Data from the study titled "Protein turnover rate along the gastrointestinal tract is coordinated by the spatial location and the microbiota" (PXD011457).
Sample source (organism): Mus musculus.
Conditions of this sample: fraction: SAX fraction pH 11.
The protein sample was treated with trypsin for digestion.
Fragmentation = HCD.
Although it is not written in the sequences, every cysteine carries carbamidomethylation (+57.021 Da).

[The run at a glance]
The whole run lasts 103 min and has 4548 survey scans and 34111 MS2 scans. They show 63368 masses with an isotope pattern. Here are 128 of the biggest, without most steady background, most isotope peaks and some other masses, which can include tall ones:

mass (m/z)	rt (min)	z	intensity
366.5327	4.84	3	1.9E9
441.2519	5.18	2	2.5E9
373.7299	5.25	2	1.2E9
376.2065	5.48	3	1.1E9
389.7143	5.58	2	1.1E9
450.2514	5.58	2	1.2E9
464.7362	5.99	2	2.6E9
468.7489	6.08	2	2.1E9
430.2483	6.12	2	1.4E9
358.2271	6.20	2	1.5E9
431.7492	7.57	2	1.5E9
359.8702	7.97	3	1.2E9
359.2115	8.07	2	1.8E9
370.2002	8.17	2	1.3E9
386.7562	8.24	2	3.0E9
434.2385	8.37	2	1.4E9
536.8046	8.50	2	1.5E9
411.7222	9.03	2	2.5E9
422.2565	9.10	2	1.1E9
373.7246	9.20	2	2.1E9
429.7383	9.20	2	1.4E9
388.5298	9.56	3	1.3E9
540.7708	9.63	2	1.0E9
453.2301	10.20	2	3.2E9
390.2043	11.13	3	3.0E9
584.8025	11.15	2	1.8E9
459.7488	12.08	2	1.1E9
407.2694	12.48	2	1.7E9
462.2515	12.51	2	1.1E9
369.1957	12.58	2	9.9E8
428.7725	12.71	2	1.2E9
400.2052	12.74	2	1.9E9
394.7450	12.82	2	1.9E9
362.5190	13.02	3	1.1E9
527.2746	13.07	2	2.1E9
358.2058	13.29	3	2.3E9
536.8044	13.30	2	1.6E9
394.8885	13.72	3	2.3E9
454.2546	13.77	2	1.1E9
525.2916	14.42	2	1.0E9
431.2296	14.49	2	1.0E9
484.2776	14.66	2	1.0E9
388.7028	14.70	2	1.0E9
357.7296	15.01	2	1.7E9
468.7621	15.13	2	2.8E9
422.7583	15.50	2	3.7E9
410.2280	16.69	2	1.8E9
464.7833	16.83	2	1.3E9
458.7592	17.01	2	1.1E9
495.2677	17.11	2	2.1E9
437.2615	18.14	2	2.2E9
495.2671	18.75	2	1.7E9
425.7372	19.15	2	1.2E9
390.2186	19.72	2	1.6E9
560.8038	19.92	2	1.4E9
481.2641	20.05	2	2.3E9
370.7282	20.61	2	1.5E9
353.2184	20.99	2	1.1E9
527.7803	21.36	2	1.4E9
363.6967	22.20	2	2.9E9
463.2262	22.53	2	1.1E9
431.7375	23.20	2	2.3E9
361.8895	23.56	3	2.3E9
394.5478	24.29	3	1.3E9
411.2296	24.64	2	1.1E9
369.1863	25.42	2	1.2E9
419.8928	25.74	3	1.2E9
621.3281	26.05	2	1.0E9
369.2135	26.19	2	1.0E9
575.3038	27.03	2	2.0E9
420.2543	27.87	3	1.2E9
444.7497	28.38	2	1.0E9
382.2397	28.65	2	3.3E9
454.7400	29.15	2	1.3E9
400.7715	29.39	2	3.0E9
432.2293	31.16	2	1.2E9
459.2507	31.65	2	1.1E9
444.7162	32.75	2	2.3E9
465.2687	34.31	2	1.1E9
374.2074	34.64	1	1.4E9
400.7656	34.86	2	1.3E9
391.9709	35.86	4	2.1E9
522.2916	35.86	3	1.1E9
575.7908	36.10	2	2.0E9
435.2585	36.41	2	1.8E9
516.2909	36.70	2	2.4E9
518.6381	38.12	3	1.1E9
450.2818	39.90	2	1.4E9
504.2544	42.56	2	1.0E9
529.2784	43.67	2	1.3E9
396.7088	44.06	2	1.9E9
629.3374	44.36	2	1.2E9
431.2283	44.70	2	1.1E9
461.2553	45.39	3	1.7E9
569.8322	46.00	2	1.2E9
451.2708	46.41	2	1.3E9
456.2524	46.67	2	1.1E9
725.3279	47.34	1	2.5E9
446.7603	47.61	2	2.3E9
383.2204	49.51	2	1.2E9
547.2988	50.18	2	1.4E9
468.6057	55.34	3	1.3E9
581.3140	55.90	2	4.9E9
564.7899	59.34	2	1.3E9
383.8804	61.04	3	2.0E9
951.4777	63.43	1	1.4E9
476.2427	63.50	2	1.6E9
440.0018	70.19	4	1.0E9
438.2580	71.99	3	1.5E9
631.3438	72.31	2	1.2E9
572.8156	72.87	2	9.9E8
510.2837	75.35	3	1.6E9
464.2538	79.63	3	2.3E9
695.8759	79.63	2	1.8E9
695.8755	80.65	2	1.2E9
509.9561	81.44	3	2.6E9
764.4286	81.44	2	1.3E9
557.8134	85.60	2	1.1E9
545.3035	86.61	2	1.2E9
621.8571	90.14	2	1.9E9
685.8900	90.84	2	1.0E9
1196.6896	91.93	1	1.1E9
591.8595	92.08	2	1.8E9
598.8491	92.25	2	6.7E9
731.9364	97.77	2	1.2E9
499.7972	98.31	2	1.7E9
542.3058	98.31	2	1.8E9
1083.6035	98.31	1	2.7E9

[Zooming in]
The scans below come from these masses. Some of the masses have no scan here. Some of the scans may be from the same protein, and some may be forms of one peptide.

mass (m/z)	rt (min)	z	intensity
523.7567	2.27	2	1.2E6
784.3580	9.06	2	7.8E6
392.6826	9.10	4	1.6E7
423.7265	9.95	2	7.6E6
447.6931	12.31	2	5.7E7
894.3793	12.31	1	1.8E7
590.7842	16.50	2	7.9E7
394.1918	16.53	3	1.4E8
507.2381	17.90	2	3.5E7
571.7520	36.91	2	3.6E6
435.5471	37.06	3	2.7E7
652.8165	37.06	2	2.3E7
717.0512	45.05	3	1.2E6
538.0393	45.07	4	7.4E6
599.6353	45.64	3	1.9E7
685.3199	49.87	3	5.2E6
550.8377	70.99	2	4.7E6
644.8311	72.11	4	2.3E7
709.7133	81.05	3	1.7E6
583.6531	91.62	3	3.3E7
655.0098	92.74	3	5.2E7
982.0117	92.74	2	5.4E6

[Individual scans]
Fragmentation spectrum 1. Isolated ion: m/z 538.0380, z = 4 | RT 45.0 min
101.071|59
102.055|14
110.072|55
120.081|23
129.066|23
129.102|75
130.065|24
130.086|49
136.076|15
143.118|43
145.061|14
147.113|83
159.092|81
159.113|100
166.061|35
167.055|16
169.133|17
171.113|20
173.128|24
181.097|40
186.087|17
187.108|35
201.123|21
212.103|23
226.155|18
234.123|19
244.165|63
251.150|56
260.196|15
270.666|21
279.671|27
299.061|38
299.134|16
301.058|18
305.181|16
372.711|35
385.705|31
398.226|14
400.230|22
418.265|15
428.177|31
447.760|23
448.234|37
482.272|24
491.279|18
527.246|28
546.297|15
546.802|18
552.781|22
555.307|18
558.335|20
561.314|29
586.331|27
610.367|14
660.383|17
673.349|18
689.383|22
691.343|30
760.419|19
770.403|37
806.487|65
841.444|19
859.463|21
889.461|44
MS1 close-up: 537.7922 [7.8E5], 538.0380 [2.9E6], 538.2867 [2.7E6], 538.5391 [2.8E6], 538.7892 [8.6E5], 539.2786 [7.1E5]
Putative peptide: RKDSVWGSGGGQQPVNHLVK
Chance of being right: 0.90
Runners-up: IHSTRSLVSQPTAPNSEVPK isolated at M+1 [0.05]
The evidence is split between these peptides.
Source protein: Programmed cell death protein 4 (Pdcd4, Q61823)
Assigned peaks under the best match: y1 +K at 147.113, y5 at 610.367, y7 +PV at 806.487, b3 +RKD at 400.230, b5 +SV at 586.331, y1-H2O at 129.102, y1-NH3 at 130.086, a5 at 558.335, internal PVNH at 448.234, internal PVNHL at 561.314, internal PVNHLV at 660.383, imm(Q) at 101.071, imm(H) at 110.072, imm(W) at 159.092

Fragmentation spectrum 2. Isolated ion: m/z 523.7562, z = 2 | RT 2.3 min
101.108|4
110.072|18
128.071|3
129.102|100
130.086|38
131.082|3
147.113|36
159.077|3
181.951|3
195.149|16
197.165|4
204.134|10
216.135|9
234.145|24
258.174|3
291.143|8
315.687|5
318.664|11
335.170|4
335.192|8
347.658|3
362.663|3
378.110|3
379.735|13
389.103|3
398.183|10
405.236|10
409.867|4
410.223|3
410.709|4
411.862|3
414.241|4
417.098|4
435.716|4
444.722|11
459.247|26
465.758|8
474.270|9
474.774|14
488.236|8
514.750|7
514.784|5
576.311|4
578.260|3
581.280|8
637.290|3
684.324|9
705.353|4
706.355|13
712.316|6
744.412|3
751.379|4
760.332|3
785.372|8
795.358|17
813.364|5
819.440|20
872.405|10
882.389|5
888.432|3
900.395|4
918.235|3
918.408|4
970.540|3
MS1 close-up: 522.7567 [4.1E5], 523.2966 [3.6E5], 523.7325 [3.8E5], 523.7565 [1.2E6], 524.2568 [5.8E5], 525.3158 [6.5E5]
Putative peptide: ASHREMTSK
Chance of being right: 0.99
Runners-up: nothing close
Source protein: Programmed cell death protein 4 (Pdcd4, Q61823)
Assigned peaks: y1 +K at 147.113, y2 +S at 234.145, y3 +T at 335.192, y6 +REM at 751.379, y7 +H at 888.432, y7(2+) at 444.722, y8(2+) +S at 488.236, b2 +AS at 159.077, b5 +HRE at 581.280, b5(2+) at 291.143, b6 +M at 712.316, b7 +T at 813.364, b8 +S at 900.395, y1-H2O at 129.102, y1-NH3 at 130.086, y2-H2O at 216.135, y7-H2O(2+) at 435.716, b6-H2O(2+) at 347.658, b7-H2O at 795.358, b7-H2O(2+) at 398.183, b8-H2O at 882.389, a2 at 131.082, a6 at 684.324, a7 at 785.372, a8 at 872.405, p-H2O(2+) at 514.750, imm(K) at 101.108, imm(H) at 110.072

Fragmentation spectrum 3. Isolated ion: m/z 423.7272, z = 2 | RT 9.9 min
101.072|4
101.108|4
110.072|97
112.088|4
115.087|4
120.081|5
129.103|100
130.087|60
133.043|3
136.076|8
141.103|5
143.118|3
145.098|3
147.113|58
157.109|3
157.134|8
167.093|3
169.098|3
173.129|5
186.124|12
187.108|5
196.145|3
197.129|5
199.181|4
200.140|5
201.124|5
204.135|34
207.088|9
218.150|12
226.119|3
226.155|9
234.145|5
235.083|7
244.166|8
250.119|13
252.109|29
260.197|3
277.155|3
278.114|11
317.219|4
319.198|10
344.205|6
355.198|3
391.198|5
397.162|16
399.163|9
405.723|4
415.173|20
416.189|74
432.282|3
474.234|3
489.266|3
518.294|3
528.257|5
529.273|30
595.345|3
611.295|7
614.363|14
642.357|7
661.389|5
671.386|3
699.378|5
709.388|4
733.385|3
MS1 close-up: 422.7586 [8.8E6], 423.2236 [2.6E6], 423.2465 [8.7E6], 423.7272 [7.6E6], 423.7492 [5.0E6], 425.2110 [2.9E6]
Putative peptide: HNYLTAK
Chance of being right: 0.99
Runners-up: nothing close
Source protein: ATPase family, AAA domain containing 2B (Atad2b, E9Q166)
Assigned peaks: y1 +K at 147.113, y2 +A at 218.150, y3 +T at 319.198, y4 +L at 432.282, y5 +Y at 595.345, y6 +N at 709.388, y6(2+) at 355.198, b2 +HN at 252.109, b3 +Y at 415.173, b4 +L at 528.257, y1-H2O at 129.103, y1-NH3 at 130.087, y2-H2O at 200.140, y2-NH3 at 201.124, b2-NH3 at 235.083, b3-H2O at 397.162, b5-H2O at 611.295, internal NY-CO at 250.119, internal YL at 277.155, internal NY at 278.114, internal NYL at 391.198, imm(K) at 101.108, imm(H) at 110.072, imm(Y) at 136.076

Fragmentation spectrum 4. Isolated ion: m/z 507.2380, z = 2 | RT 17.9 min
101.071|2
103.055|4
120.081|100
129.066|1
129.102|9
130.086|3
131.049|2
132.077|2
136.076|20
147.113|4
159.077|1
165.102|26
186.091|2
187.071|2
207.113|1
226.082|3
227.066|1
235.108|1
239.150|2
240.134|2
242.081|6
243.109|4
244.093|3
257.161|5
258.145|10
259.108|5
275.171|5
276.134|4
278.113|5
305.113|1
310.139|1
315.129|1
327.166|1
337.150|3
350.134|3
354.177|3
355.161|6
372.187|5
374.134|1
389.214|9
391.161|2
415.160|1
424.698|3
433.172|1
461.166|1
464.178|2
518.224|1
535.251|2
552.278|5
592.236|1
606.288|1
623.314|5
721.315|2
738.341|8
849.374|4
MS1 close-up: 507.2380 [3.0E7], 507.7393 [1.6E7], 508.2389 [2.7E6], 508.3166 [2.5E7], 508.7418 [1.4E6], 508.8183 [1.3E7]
Putative peptide: FQDAYNQK
Chance of being right: 0.99
Runners-up: nothing close
Source protein: Beta-1,4 N-acetylgalactosaminyltransferase 2 (B4galnt2, Q09199)
Assigned peaks: y1 +K at 147.113, y2 +Q at 275.171, y3 +N at 389.214, y4 +Y at 552.278, y5 +A at 623.314, y6 +D at 738.341, b2 +FQ at 276.134, b3 +D at 391.161, y1-H2O at 129.102, y1-NH3 at 130.086, y2-H2O at 257.161, y2-NH3 at 258.145, y3-NH3 at 372.187, y4-NH3 at 535.251, y5-NH3 at 606.288, y6-NH3 at 721.315, y7-NH3 at 849.374, y7-H2O(2+) at 424.698, b2-NH3 at 259.108, b3-NH3 at 374.134, internal DA-CO at 159.077, internal DA at 187.071, internal AY-CO at 207.113, internal AY at 235.108, internal NQ at 243.109, internal QD at 244.093, internal YN at 278.113, internal QDA at 315.129, internal DAY at 350.134, internal DAYN at 464.178, imm(Q) at 101.071, imm(F) at 120.081, imm(Y) at 136.076

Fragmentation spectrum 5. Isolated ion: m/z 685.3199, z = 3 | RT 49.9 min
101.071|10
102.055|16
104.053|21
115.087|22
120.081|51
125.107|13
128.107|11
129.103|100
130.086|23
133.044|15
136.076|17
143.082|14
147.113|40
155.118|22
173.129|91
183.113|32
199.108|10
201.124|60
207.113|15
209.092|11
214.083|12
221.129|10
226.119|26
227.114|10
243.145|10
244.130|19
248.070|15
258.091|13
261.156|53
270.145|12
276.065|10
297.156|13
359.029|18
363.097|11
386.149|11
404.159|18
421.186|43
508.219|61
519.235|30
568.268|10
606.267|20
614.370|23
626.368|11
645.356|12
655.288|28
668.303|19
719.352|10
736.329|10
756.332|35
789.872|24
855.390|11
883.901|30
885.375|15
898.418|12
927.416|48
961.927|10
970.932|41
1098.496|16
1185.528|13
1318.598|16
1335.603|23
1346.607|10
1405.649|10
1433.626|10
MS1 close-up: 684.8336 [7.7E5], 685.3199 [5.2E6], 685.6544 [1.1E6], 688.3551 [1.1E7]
Putative peptide: LSSGMSRPPANAETFSCNK
Chance of being right: 0.99
Runners-up: nothing close
Source protein: Structural maintenance of chromosomes flexible hinge domain-containing protein 1 (Smchd1, Q6P5D8)
Assigned peaks: y1 +K at 147.113, y2 +N at 261.156, y3 +C at 421.186, y4 +S at 508.219, y5 +F at 655.288, y6 +T at 756.332, y7 +E at 885.375, y12 at 1335.603, y12(2+) at 668.303, y14(2+) +SR at 789.872, y15(2+) +M at 855.390, y16(2+) +G at 883.901, y17(2+) +S at 927.416, y18(2+) +S at 970.932, b2 +LS at 201.124, b7 at 719.352, y1-H2O at 129.103, y1-NH3 at 130.086, y2-H2O at 243.145, y2-NH3 at 244.130, y3-NH3 at 404.159, y18-H2O(2+) at 961.927, b2-H2O at 183.113, b3-H2O at 270.145, a2 at 173.129, internal SC at 248.070, imm(E) at 102.055, imm(M) at 104.053, imm(F) at 120.081, imm(C(cam)) at 133.044

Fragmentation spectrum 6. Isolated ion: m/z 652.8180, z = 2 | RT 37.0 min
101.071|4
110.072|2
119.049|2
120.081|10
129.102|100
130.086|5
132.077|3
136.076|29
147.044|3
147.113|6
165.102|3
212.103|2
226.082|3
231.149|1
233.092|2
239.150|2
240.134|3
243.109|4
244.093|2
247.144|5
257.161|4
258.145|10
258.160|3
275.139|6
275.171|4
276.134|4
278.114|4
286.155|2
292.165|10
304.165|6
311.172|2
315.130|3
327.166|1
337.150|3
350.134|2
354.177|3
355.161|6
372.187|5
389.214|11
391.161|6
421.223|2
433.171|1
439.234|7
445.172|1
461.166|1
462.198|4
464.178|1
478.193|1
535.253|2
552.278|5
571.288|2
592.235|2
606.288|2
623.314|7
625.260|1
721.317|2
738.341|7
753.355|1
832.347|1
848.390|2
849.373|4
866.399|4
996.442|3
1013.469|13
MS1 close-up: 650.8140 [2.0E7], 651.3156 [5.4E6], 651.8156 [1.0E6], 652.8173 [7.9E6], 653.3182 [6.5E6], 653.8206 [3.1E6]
Against scan 4, the neutral mass is about 291.16 Da heavier. Shared peaks include scan 4's y1, y2, y3, y4, y5 and y6.
Putative peptide: YKFQDAYNQK
Chance of being right: 0.99
Runners-up: nothing close
Source protein: Beta-1,4 N-acetylgalactosaminyltransferase 2 (B4galnt2, Q09199)
Assigned peaks: y1 +K at 147.113, y2 +Q at 275.171, y3 +N at 389.214, y4 +Y at 552.278, y5 +A at 623.314, y6 +D at 738.341, y7 +Q at 866.399, y8 +F at 1013.469, y9(2+) +K at 571.288, b2 +YK at 292.165, b3 +F at 439.234, b6 +QDA at 753.355, y1-H2O at 129.102, y1-NH3 at 130.086, y2-H2O at 257.161, y2-NH3 at 258.145, y3-NH3 at 372.187, y4-NH3 at 535.253, y5-NH3 at 606.288, y6-NH3 at 721.317, y7-H2O at 848.390, y7-NH3 at 849.373, y8-NH3 at 996.442, b2-NH3 at 275.139, b3-H2O at 421.223, internal NQ at 243.109, internal QD at 244.093, internal FQ at 276.134, internal YN at 278.114, internal QDA at 315.130, internal DAY at 350.134, internal FQD at 391.161, internal FQDA at 462.198, internal DAYN at 464.178, internal QDAY at 478.193, imm(Q) at 101.071, imm(F) at 120.081, imm(Y) at 136.076

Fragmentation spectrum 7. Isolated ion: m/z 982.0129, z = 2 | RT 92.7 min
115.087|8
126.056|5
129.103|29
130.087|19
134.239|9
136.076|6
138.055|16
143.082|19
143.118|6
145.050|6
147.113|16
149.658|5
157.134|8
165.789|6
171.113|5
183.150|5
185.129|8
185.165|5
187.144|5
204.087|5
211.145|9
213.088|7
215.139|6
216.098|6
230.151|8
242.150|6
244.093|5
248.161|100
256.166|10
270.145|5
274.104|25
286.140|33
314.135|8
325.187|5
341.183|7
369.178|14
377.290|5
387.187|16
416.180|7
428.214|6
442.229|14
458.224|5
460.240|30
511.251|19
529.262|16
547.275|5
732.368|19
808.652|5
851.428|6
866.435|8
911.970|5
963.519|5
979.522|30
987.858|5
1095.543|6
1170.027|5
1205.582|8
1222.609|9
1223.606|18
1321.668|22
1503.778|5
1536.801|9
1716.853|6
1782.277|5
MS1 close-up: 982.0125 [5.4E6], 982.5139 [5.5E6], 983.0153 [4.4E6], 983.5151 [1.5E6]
Putative peptide: AAIGDTLVQDIRYSPDTK
Chance of being right: 0.99
Runners-up: nothing close
Source protein: Phenazine biosynthesis-like domain-containing protein 2 (Pbld2, Q9CXN7)
Assigned peaks: y1 +K at 147.113, y2 +T at 248.161, y4 +PD at 460.240, y5 +S at 547.275, y7 +RY at 866.435, y8 +I at 979.522, y10 +QD at 1222.609, y11 +V at 1321.668, b2 +AA at 143.082, b3 +I at 256.166, b5 +GD at 428.214, b6 +T at 529.262, b14 at 1503.778, y1-H2O at 129.103, y1-NH3 at 130.087, y2-H2O at 230.151, y4-H2O at 442.229, y10-NH3 at 1205.582, b6-H2O at 511.251, a2 at 115.087, internal IG-CO at 143.118, internal AI-CO at 157.134, internal IG at 171.113, internal AI at 185.129, internal TL-CO at 187.144, internal PD at 213.088, internal TL at 215.139, internal QD-CO at 216.098, internal AIG at 242.150, internal QD at 244.093, internal GDT at 274.104, internal IGD at 286.140, internal PDT at 314.135, internal IGDT at 387.187, imm(Y) at 136.076

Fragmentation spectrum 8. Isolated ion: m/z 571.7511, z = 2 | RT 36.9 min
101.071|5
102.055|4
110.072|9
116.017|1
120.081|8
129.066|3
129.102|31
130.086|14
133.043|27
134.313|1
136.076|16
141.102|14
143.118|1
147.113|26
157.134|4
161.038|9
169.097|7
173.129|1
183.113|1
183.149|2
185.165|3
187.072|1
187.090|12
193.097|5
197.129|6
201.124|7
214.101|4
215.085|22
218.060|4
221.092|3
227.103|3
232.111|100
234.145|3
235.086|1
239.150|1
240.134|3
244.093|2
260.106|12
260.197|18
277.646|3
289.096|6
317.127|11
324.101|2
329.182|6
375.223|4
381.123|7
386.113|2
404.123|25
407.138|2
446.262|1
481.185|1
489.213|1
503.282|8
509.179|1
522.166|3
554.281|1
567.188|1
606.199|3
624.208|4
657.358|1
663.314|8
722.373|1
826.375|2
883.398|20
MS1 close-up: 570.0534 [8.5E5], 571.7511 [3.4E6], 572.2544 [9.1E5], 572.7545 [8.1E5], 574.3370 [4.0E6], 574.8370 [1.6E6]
Putative peptide: CVGYCGADIK
Chance of being right: 0.99
Runners-up: nothing close
Source protein: ATPase family, AAA domain containing 2B (Atad2b, E9Q166)
Assigned peaks: y1 +K at 147.113, y2 +I at 260.197, y3 +D at 375.223, y4 +A at 446.262, y5 +G at 503.282, y6 +C at 663.314, y7 +Y at 826.375, y8 +G at 883.398, b2 +CV at 260.106, b3 +G at 317.127, y1-H2O at 129.102, y1-NH3 at 130.086, a1 at 133.043, a2 at 232.111, internal GA-CO at 101.071, internal GA at 129.066, internal AD at 187.072, internal GY-CO at 193.097, internal CG at 218.060, internal GY at 221.092, internal GAD at 244.093, internal CGA at 289.096, internal YC at 324.101, internal GYC at 381.123, internal CGAD at 404.123, imm(Y) at 136.076

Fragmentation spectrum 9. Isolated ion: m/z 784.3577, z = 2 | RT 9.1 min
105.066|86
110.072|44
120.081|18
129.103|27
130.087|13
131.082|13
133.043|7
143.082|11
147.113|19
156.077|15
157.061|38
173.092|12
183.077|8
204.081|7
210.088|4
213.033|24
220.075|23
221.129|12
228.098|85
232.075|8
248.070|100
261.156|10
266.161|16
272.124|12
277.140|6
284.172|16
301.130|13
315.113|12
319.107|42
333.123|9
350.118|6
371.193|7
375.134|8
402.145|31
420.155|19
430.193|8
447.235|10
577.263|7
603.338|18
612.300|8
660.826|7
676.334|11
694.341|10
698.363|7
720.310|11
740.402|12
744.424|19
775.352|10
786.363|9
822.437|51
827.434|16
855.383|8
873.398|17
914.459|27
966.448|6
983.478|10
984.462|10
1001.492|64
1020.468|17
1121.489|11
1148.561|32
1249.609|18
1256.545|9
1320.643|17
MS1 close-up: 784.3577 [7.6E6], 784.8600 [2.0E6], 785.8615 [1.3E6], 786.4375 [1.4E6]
Putative peptide: SCATFSSSHRYHK
Chance of being right: 0.99
Runners-up: nothing close
Source protein: Protein transport protein Sec31A (Sec31a, Q3UPL0)
Assigned peaks: y1 +K at 147.113, y2 +H at 284.172, y3 +Y at 447.235, y4 +R at 603.338, y5 +H at 740.402, y6 +S at 827.434, y7 +S at 914.459, y8 +S at 1001.492, y9 +F at 1148.561, y10 +T at 1249.609, y11 +A at 1320.643, y11(2+) at 660.826, b2 +SC at 248.070, b3 +A at 319.107, b4 +T at 420.155, b10 at 1121.489, y1-H2O at 129.103, y1-NH3 at 130.087, y2-H2O at 266.161, y8-H2O at 983.478, y8-NH3 at 984.462, b4-H2O at 402.145, a2 at 220.075, p-H2O(2+) at 775.352, internal AT at 173.092, internal CA-CO at 204.081, internal CA at 232.075, internal YH at 301.130, internal CAT-H2O at 315.113, internal CAT at 333.123, imm(H) at 110.072, imm(F) at 120.081, imm(C(cam)) at 133.043

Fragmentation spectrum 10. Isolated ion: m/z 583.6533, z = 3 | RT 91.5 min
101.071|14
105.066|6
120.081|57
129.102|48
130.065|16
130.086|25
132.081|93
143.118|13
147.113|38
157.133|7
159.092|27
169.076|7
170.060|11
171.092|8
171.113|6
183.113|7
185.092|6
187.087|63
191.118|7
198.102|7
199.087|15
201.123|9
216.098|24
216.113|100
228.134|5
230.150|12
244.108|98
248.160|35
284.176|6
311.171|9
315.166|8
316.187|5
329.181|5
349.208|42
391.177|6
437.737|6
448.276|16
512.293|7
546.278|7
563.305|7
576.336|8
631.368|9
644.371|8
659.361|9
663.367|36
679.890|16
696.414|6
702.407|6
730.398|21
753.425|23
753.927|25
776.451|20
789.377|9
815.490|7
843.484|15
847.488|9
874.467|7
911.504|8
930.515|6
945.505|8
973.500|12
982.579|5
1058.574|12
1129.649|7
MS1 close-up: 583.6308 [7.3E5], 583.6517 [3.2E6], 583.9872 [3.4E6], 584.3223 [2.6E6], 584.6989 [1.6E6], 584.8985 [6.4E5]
Putative peptide: GWFAGRNLAISQVTTK
Chance of being right: 0.99
Runners-up: nothing close
Source protein: Beta-1,4 N-acetylgalactosaminyltransferase 2 (B4galnt2, Q09199)
Assigned peaks: y1 +K at 147.113, y2 +T at 248.160, y3 +T at 349.208, y4 +V at 448.276, y5 +Q at 576.336, y6 +S at 663.367, y7 +I at 776.451, y8 +A at 847.488, y12(2+) at 644.371, y13(2+) +A at 679.890, y14(2+) +F at 753.425, b2 +GW at 244.108, b3 +F at 391.177, b7 at 789.377, b9 +LA at 973.500, y1-H2O at 129.102, y1-NH3 at 130.086, y2-H2O at 230.150, a2 at 216.113, a9 at 945.505, internal IS-H2O at 183.113, internal IS at 201.123, internal SQ at 216.098, internal NL at 228.134, internal ISQ-H2O at 311.171, internal SQV at 315.166, internal ISQ at 329.181, imm(Q) at 101.071, imm(F) at 120.081, imm(W) at 159.092, y14(2+) M+1 at 753.927

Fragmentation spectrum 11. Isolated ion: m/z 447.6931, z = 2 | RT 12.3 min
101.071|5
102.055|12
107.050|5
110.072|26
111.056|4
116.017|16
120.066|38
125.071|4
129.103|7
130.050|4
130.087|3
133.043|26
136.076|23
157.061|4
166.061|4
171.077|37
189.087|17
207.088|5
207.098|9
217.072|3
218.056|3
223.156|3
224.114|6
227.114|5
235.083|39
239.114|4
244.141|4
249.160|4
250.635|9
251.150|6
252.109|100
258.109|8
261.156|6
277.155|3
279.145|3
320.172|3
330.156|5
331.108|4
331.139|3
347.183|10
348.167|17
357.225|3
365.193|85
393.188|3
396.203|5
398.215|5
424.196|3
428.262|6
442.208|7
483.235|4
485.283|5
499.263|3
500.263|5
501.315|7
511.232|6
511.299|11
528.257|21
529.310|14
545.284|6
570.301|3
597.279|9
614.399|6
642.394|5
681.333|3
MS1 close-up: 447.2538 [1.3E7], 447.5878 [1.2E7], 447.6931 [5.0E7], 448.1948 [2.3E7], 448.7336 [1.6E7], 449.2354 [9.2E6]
Putative peptide: NHLYCST
Chance of being right: 0.99
Runners-up: nothing close
Source protein: Beta-1,4 N-acetylgalactosaminyltransferase 2 (B4galnt2, Q09199)
Assigned peaks: y1 +T at 120.066, y2 +S at 207.098, b2 +NH at 252.109, b3 +L at 365.193, b4 +Y at 528.257, y1-H2O at 102.055, y2-H2O at 189.087, b2-NH3 at 235.083, b3-H2O at 347.183, b3-NH3 at 348.167, b4-NH3 at 511.232, a2 at 224.114, a4 at 500.263, internal HL-CO at 223.156, internal LY-CO at 249.160, internal HL at 251.150, internal LY at 277.155, imm(H) at 110.072, imm(C(cam)) at 133.043, imm(Y) at 136.076

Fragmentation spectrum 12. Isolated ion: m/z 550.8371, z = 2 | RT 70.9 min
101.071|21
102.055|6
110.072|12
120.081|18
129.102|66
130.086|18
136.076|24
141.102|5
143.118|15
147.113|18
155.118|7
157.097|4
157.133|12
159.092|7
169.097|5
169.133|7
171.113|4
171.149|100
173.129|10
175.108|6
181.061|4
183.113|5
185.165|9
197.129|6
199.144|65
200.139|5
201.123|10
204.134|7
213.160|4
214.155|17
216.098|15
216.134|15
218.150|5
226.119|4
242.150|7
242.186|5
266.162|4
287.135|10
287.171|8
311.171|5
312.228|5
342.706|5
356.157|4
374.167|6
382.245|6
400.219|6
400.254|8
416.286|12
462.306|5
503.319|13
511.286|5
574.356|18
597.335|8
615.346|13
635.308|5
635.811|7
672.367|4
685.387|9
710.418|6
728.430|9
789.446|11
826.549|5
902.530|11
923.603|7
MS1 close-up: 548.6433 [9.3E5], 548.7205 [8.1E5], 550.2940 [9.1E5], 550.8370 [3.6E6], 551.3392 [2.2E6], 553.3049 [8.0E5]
Putative peptide: VVLSQASKLGV
Chance of being right: 0.99
Runners-up: nothing close
Source protein: Protein transport protein Sec31A (Sec31a, Q3UPL0)
Assigned peaks: y2 +GV at 175.108, y4 +KL at 416.286, y5 +S at 503.319, y6 +A at 574.356, y8 +SQ at 789.446, y9 +L at 902.530, b2 +VV at 199.144, b3 +L at 312.228, b7 at 685.387, y2-H2O at 157.097, y7-H2O(2+) at 342.706, a2 at 171.149, internal SQA at 287.135, internal ASK at 287.171, internal SQAS at 374.167, internal LSQA at 400.219, internal ASKL at 400.254, imm(Q) at 101.071

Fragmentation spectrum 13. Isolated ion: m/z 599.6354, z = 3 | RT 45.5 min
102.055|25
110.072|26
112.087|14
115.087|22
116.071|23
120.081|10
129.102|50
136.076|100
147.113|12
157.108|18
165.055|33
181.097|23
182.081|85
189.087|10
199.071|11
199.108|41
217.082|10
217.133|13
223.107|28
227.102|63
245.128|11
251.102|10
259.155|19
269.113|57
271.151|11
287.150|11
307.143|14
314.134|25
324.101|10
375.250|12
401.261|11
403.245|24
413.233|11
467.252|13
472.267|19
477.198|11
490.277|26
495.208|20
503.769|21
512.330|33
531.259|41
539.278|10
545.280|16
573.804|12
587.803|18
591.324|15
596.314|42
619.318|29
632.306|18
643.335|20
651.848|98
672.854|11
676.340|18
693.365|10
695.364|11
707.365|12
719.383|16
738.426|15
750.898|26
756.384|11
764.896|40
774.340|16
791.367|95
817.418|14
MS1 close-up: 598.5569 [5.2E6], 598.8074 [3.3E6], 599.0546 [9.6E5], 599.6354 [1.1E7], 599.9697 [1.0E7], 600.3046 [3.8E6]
Putative peptide: RFVSEGDGGRLKPESY
Chance of being right: 0.99
Runners-up: nothing close
Source protein: Programmed cell death protein 4 (Pdcd4, Q61823)
Assigned peaks: y1 +Y at 182.081, y2 +S at 269.113, y4 +PE at 495.208, y9(2+) at 503.769, b3 +RFV at 403.245, b4 +S at 490.277, b5 +E at 619.318, b6 +G at 676.340, b7 +D at 791.367, b10(2+) +GGR at 531.259, b11(2+) +L at 587.803, b12(2+) +K at 651.848, b14(2+) +PE at 764.896, y2-H2O at 251.102, y4-H2O at 477.198, b2-NH3 at 287.150, b4-H2O at 472.267, b7-NH3 at 774.340, b12-NH3(2+) at 643.335, b14-NH3(2+) at 756.384, a3 at 375.250, a5 at 591.324, internal SE-CO at 189.087, internal SE-H2O at 199.071, internal PE-CO at 199.108, internal SE at 217.082, internal PE at 227.102, internal GGR at 271.151, internal PES at 314.134, imm(E) at 102.055, imm(R-NH3) at 112.087, imm(F) at 120.081, imm(Y) at 136.076

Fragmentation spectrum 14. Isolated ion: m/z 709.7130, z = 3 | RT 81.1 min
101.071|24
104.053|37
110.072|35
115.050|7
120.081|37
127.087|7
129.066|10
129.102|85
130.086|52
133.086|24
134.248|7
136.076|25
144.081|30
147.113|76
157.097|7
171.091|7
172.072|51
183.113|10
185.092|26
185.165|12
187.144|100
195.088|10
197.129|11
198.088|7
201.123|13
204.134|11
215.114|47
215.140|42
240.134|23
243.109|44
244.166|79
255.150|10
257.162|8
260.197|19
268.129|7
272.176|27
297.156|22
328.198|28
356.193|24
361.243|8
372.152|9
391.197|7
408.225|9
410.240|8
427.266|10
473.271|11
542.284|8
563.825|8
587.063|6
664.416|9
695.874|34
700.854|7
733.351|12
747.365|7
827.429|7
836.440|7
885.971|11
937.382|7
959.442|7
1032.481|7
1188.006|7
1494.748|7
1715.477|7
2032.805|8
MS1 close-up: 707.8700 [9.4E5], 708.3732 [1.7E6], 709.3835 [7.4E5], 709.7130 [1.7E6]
Putative peptide: GGGALVENTTTGLSRDVHTLK isolated at M+1
Chance of being right: 0.90
Runners-up: nothing close
Source protein: N-acetyltaurine hydrolase (Pter, Q60866)
Assigned peaks: y1 +K at 147.113, y2 +L at 260.197, y3 +T at 361.243, y15(2+) at 836.440, y16(2+) +V at 885.971, b2 +GG at 115.050, b3 +G at 172.072, b4 +A at 243.109, b5 +L at 356.193, y1-H2O at 129.102, y1-NH3 at 130.086, y15-H2O(2+) at 827.429, a4 at 215.114, a5 at 328.198, imm(H) at 110.072

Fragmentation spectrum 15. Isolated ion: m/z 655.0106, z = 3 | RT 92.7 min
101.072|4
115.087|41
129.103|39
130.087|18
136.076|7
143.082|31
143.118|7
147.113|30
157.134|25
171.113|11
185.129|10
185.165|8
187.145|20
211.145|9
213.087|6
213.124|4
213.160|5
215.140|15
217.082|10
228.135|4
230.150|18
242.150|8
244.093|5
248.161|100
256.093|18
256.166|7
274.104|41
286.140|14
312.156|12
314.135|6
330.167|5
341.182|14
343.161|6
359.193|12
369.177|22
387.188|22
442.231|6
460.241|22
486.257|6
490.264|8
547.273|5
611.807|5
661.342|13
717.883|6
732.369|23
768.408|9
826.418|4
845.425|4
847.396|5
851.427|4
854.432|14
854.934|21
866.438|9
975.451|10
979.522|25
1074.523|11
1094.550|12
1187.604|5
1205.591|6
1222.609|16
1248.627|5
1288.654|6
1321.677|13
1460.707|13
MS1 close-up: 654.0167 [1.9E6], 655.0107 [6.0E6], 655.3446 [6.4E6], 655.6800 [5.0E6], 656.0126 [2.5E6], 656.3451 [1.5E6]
The same neutral mass as scan 7, at another charge and at about the same time. Shared peaks include that scan's y1, y2, y4, y5, y7, y8, y10 and y11.
Putative peptide: AAIGDTLVQDIRYSPDTK
Chance of being right: 0.99
Runners-up: nothing close
Source protein: Phenazine biosynthesis-like domain-containing protein 2 (Pbld2, Q9CXN7)
Assigned peaks: y1 +K at 147.113, y2 +T at 248.161, y4 +PD at 460.241, y5 +S at 547.273, y7 +RY at 866.438, y8 +I at 979.522, y8(2+) at 490.264, y9 +D at 1094.550, y10 +Q at 1222.609, y10(2+) at 611.807, y11 +V at 1321.677, y11(2+) at 661.342, y12(2+) +L at 717.883, y13(2+) +T at 768.408, y15(2+) +GD at 854.432, b2 +AA at 143.082, b3 +I at 256.166, y1-H2O at 129.103, y1-NH3 at 130.087, y2-H2O at 230.150, y4-H2O at 442.231, y10-NH3 at 1205.591, y15-H2O(2+) at 845.425, a2 at 115.087, internal IG-CO at 143.118, internal AI-CO at 157.134, internal IG at 171.113, internal AI at 185.129, internal LV-CO at 185.165, internal TL-CO at 187.145, internal PD at 213.087, internal LV at 213.160, internal TL at 215.140, internal DT at 217.082, internal VQ at 228.135, internal AIG at 242.150, internal QD at 244.093, internal GDT-H2O at 256.093, internal GDT at 274.104, internal IGD at 286.140, internal DTL-H2O at 312.156, internal PDT at 314.135, internal DTL at 330.167, internal VQD at 343.161, internal IGDT at 387.188, imm(Q) at 101.072, imm(Y) at 136.076, y15(2+) M+1 at 854.934

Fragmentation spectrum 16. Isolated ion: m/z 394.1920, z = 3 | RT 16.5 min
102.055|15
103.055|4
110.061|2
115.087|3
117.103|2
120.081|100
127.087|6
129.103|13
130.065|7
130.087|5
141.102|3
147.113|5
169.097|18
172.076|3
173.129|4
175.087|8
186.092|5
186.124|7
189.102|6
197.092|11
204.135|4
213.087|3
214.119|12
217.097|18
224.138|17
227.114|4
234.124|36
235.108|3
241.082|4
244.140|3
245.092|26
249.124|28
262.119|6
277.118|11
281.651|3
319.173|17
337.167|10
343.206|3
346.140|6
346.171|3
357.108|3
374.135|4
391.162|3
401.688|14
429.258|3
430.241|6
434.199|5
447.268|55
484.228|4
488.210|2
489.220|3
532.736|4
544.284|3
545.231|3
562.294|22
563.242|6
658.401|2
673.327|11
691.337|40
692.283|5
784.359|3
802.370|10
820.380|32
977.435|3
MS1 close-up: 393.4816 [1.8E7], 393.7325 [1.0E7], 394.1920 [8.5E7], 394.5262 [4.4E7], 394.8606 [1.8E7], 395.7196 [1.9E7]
Putative peptide: VNFEEDSRGK
Chance of being right: 0.99
Runners-up: nothing close
Source protein: Protein transport protein Sec31A (Sec31a, Q3UPL0)
Assigned peaks: y1 +K at 147.113, y2 +G at 204.135, y4 +SR at 447.268, y4(2+) at 224.138, y5 +D at 562.294, y5(2+) at 281.651, y6 +E at 691.337, y6(2+) at 346.171, y7 +E at 820.380, y8(2+) +F at 484.228, b2 +VN at 214.119, b8 at 977.435, b8(2+) at 489.220, y1-H2O at 129.103, y1-NH3 at 130.087, y3-NH3 at 343.206, y4-H2O at 429.258, y4-NH3 at 430.241, y5-H2O at 544.284, y6-H2O at 673.327, y6-H2O(2+) at 337.167, y7-H2O at 802.370, y7-H2O(2+) at 401.688, y9-NH3(2+) at 532.736, b2-NH3 at 197.092, a2 at 186.124, internal NF-CO at 234.124, internal SR at 244.140, internal FE-CO at 249.124, internal NF at 262.119, internal FE at 277.118, internal NFE at 391.162, internal EDSR at 488.210, imm(E) at 102.055, imm(F) at 120.081

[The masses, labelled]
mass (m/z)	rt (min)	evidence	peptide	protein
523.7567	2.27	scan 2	ASHREMTSK	Pdcd4
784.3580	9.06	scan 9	SCATFSSSHRYHK	Sec31a
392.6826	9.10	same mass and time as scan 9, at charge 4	SCATFSSSHRYHK	Sec31a
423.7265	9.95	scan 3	HNYLTAK	Atad2b
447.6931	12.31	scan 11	NHLYCST	B4galnt2
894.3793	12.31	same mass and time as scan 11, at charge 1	NHLYCST	B4galnt2
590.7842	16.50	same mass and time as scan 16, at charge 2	VNFEEDSRGK	Sec31a
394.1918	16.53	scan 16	VNFEEDSRGK	Sec31a
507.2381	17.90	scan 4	FQDAYNQK	B4galnt2
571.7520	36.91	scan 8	CVGYCGADIK	Atad2b
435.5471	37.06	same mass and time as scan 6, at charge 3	YKFQDAYNQK	B4galnt2
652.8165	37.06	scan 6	YKFQDAYNQK	B4galnt2
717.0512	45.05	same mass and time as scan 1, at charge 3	RKDSVWGSGGGQQPVNHLVK	Pdcd4
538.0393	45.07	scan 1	RKDSVWGSGGGQQPVNHLVK	Pdcd4
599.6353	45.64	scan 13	RFVSEGDGGRLKPESY	Pdcd4
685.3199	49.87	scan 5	LSSGMSRPPANAETFSCNK	Smchd1
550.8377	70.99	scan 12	VVLSQASKLGV	Sec31a
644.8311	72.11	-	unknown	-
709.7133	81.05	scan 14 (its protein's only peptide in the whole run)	GGGALVENTTTGLSRDVHTLK isolated at M+1	Pter (rests on one peptide)
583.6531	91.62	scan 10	GWFAGRNLAISQVTTK	B4galnt2
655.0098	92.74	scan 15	AAIGDTLVQDIRYSPDTK	Pbld2
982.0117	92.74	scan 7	AAIGDTLVQDIRYSPDTK	Pbld2

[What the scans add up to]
- Scans 1, 2 and 13: 3 peptides of Programmed cell death protein 4 (Pdcd4, Q61823). These scans cover residues 213-221, 310-329 and 454-469 of its 469 residues.
- Scans 3 and 8: 2 peptides of ATPase family, AAA domain containing 2B (Atad2b, E9Q166). These scans cover residues 604-613 and 1017-1023 of its 1460 residues.
- Scans 4, 6, 10 and 11: 4 peptides of Beta-1,4 N-acetylgalactosaminyltransferase 2 (B4galnt2, Q09199). These scans cover residues 94-103, 323-338 and 504-510 of its 510 residues.
- Scans 9, 12 and 16: 3 peptides of Protein transport protein Sec31A (Sec31a, Q3UPL0). These scans cover residues 59-71, 478-487 and 1220-1230 of its 1230 residues.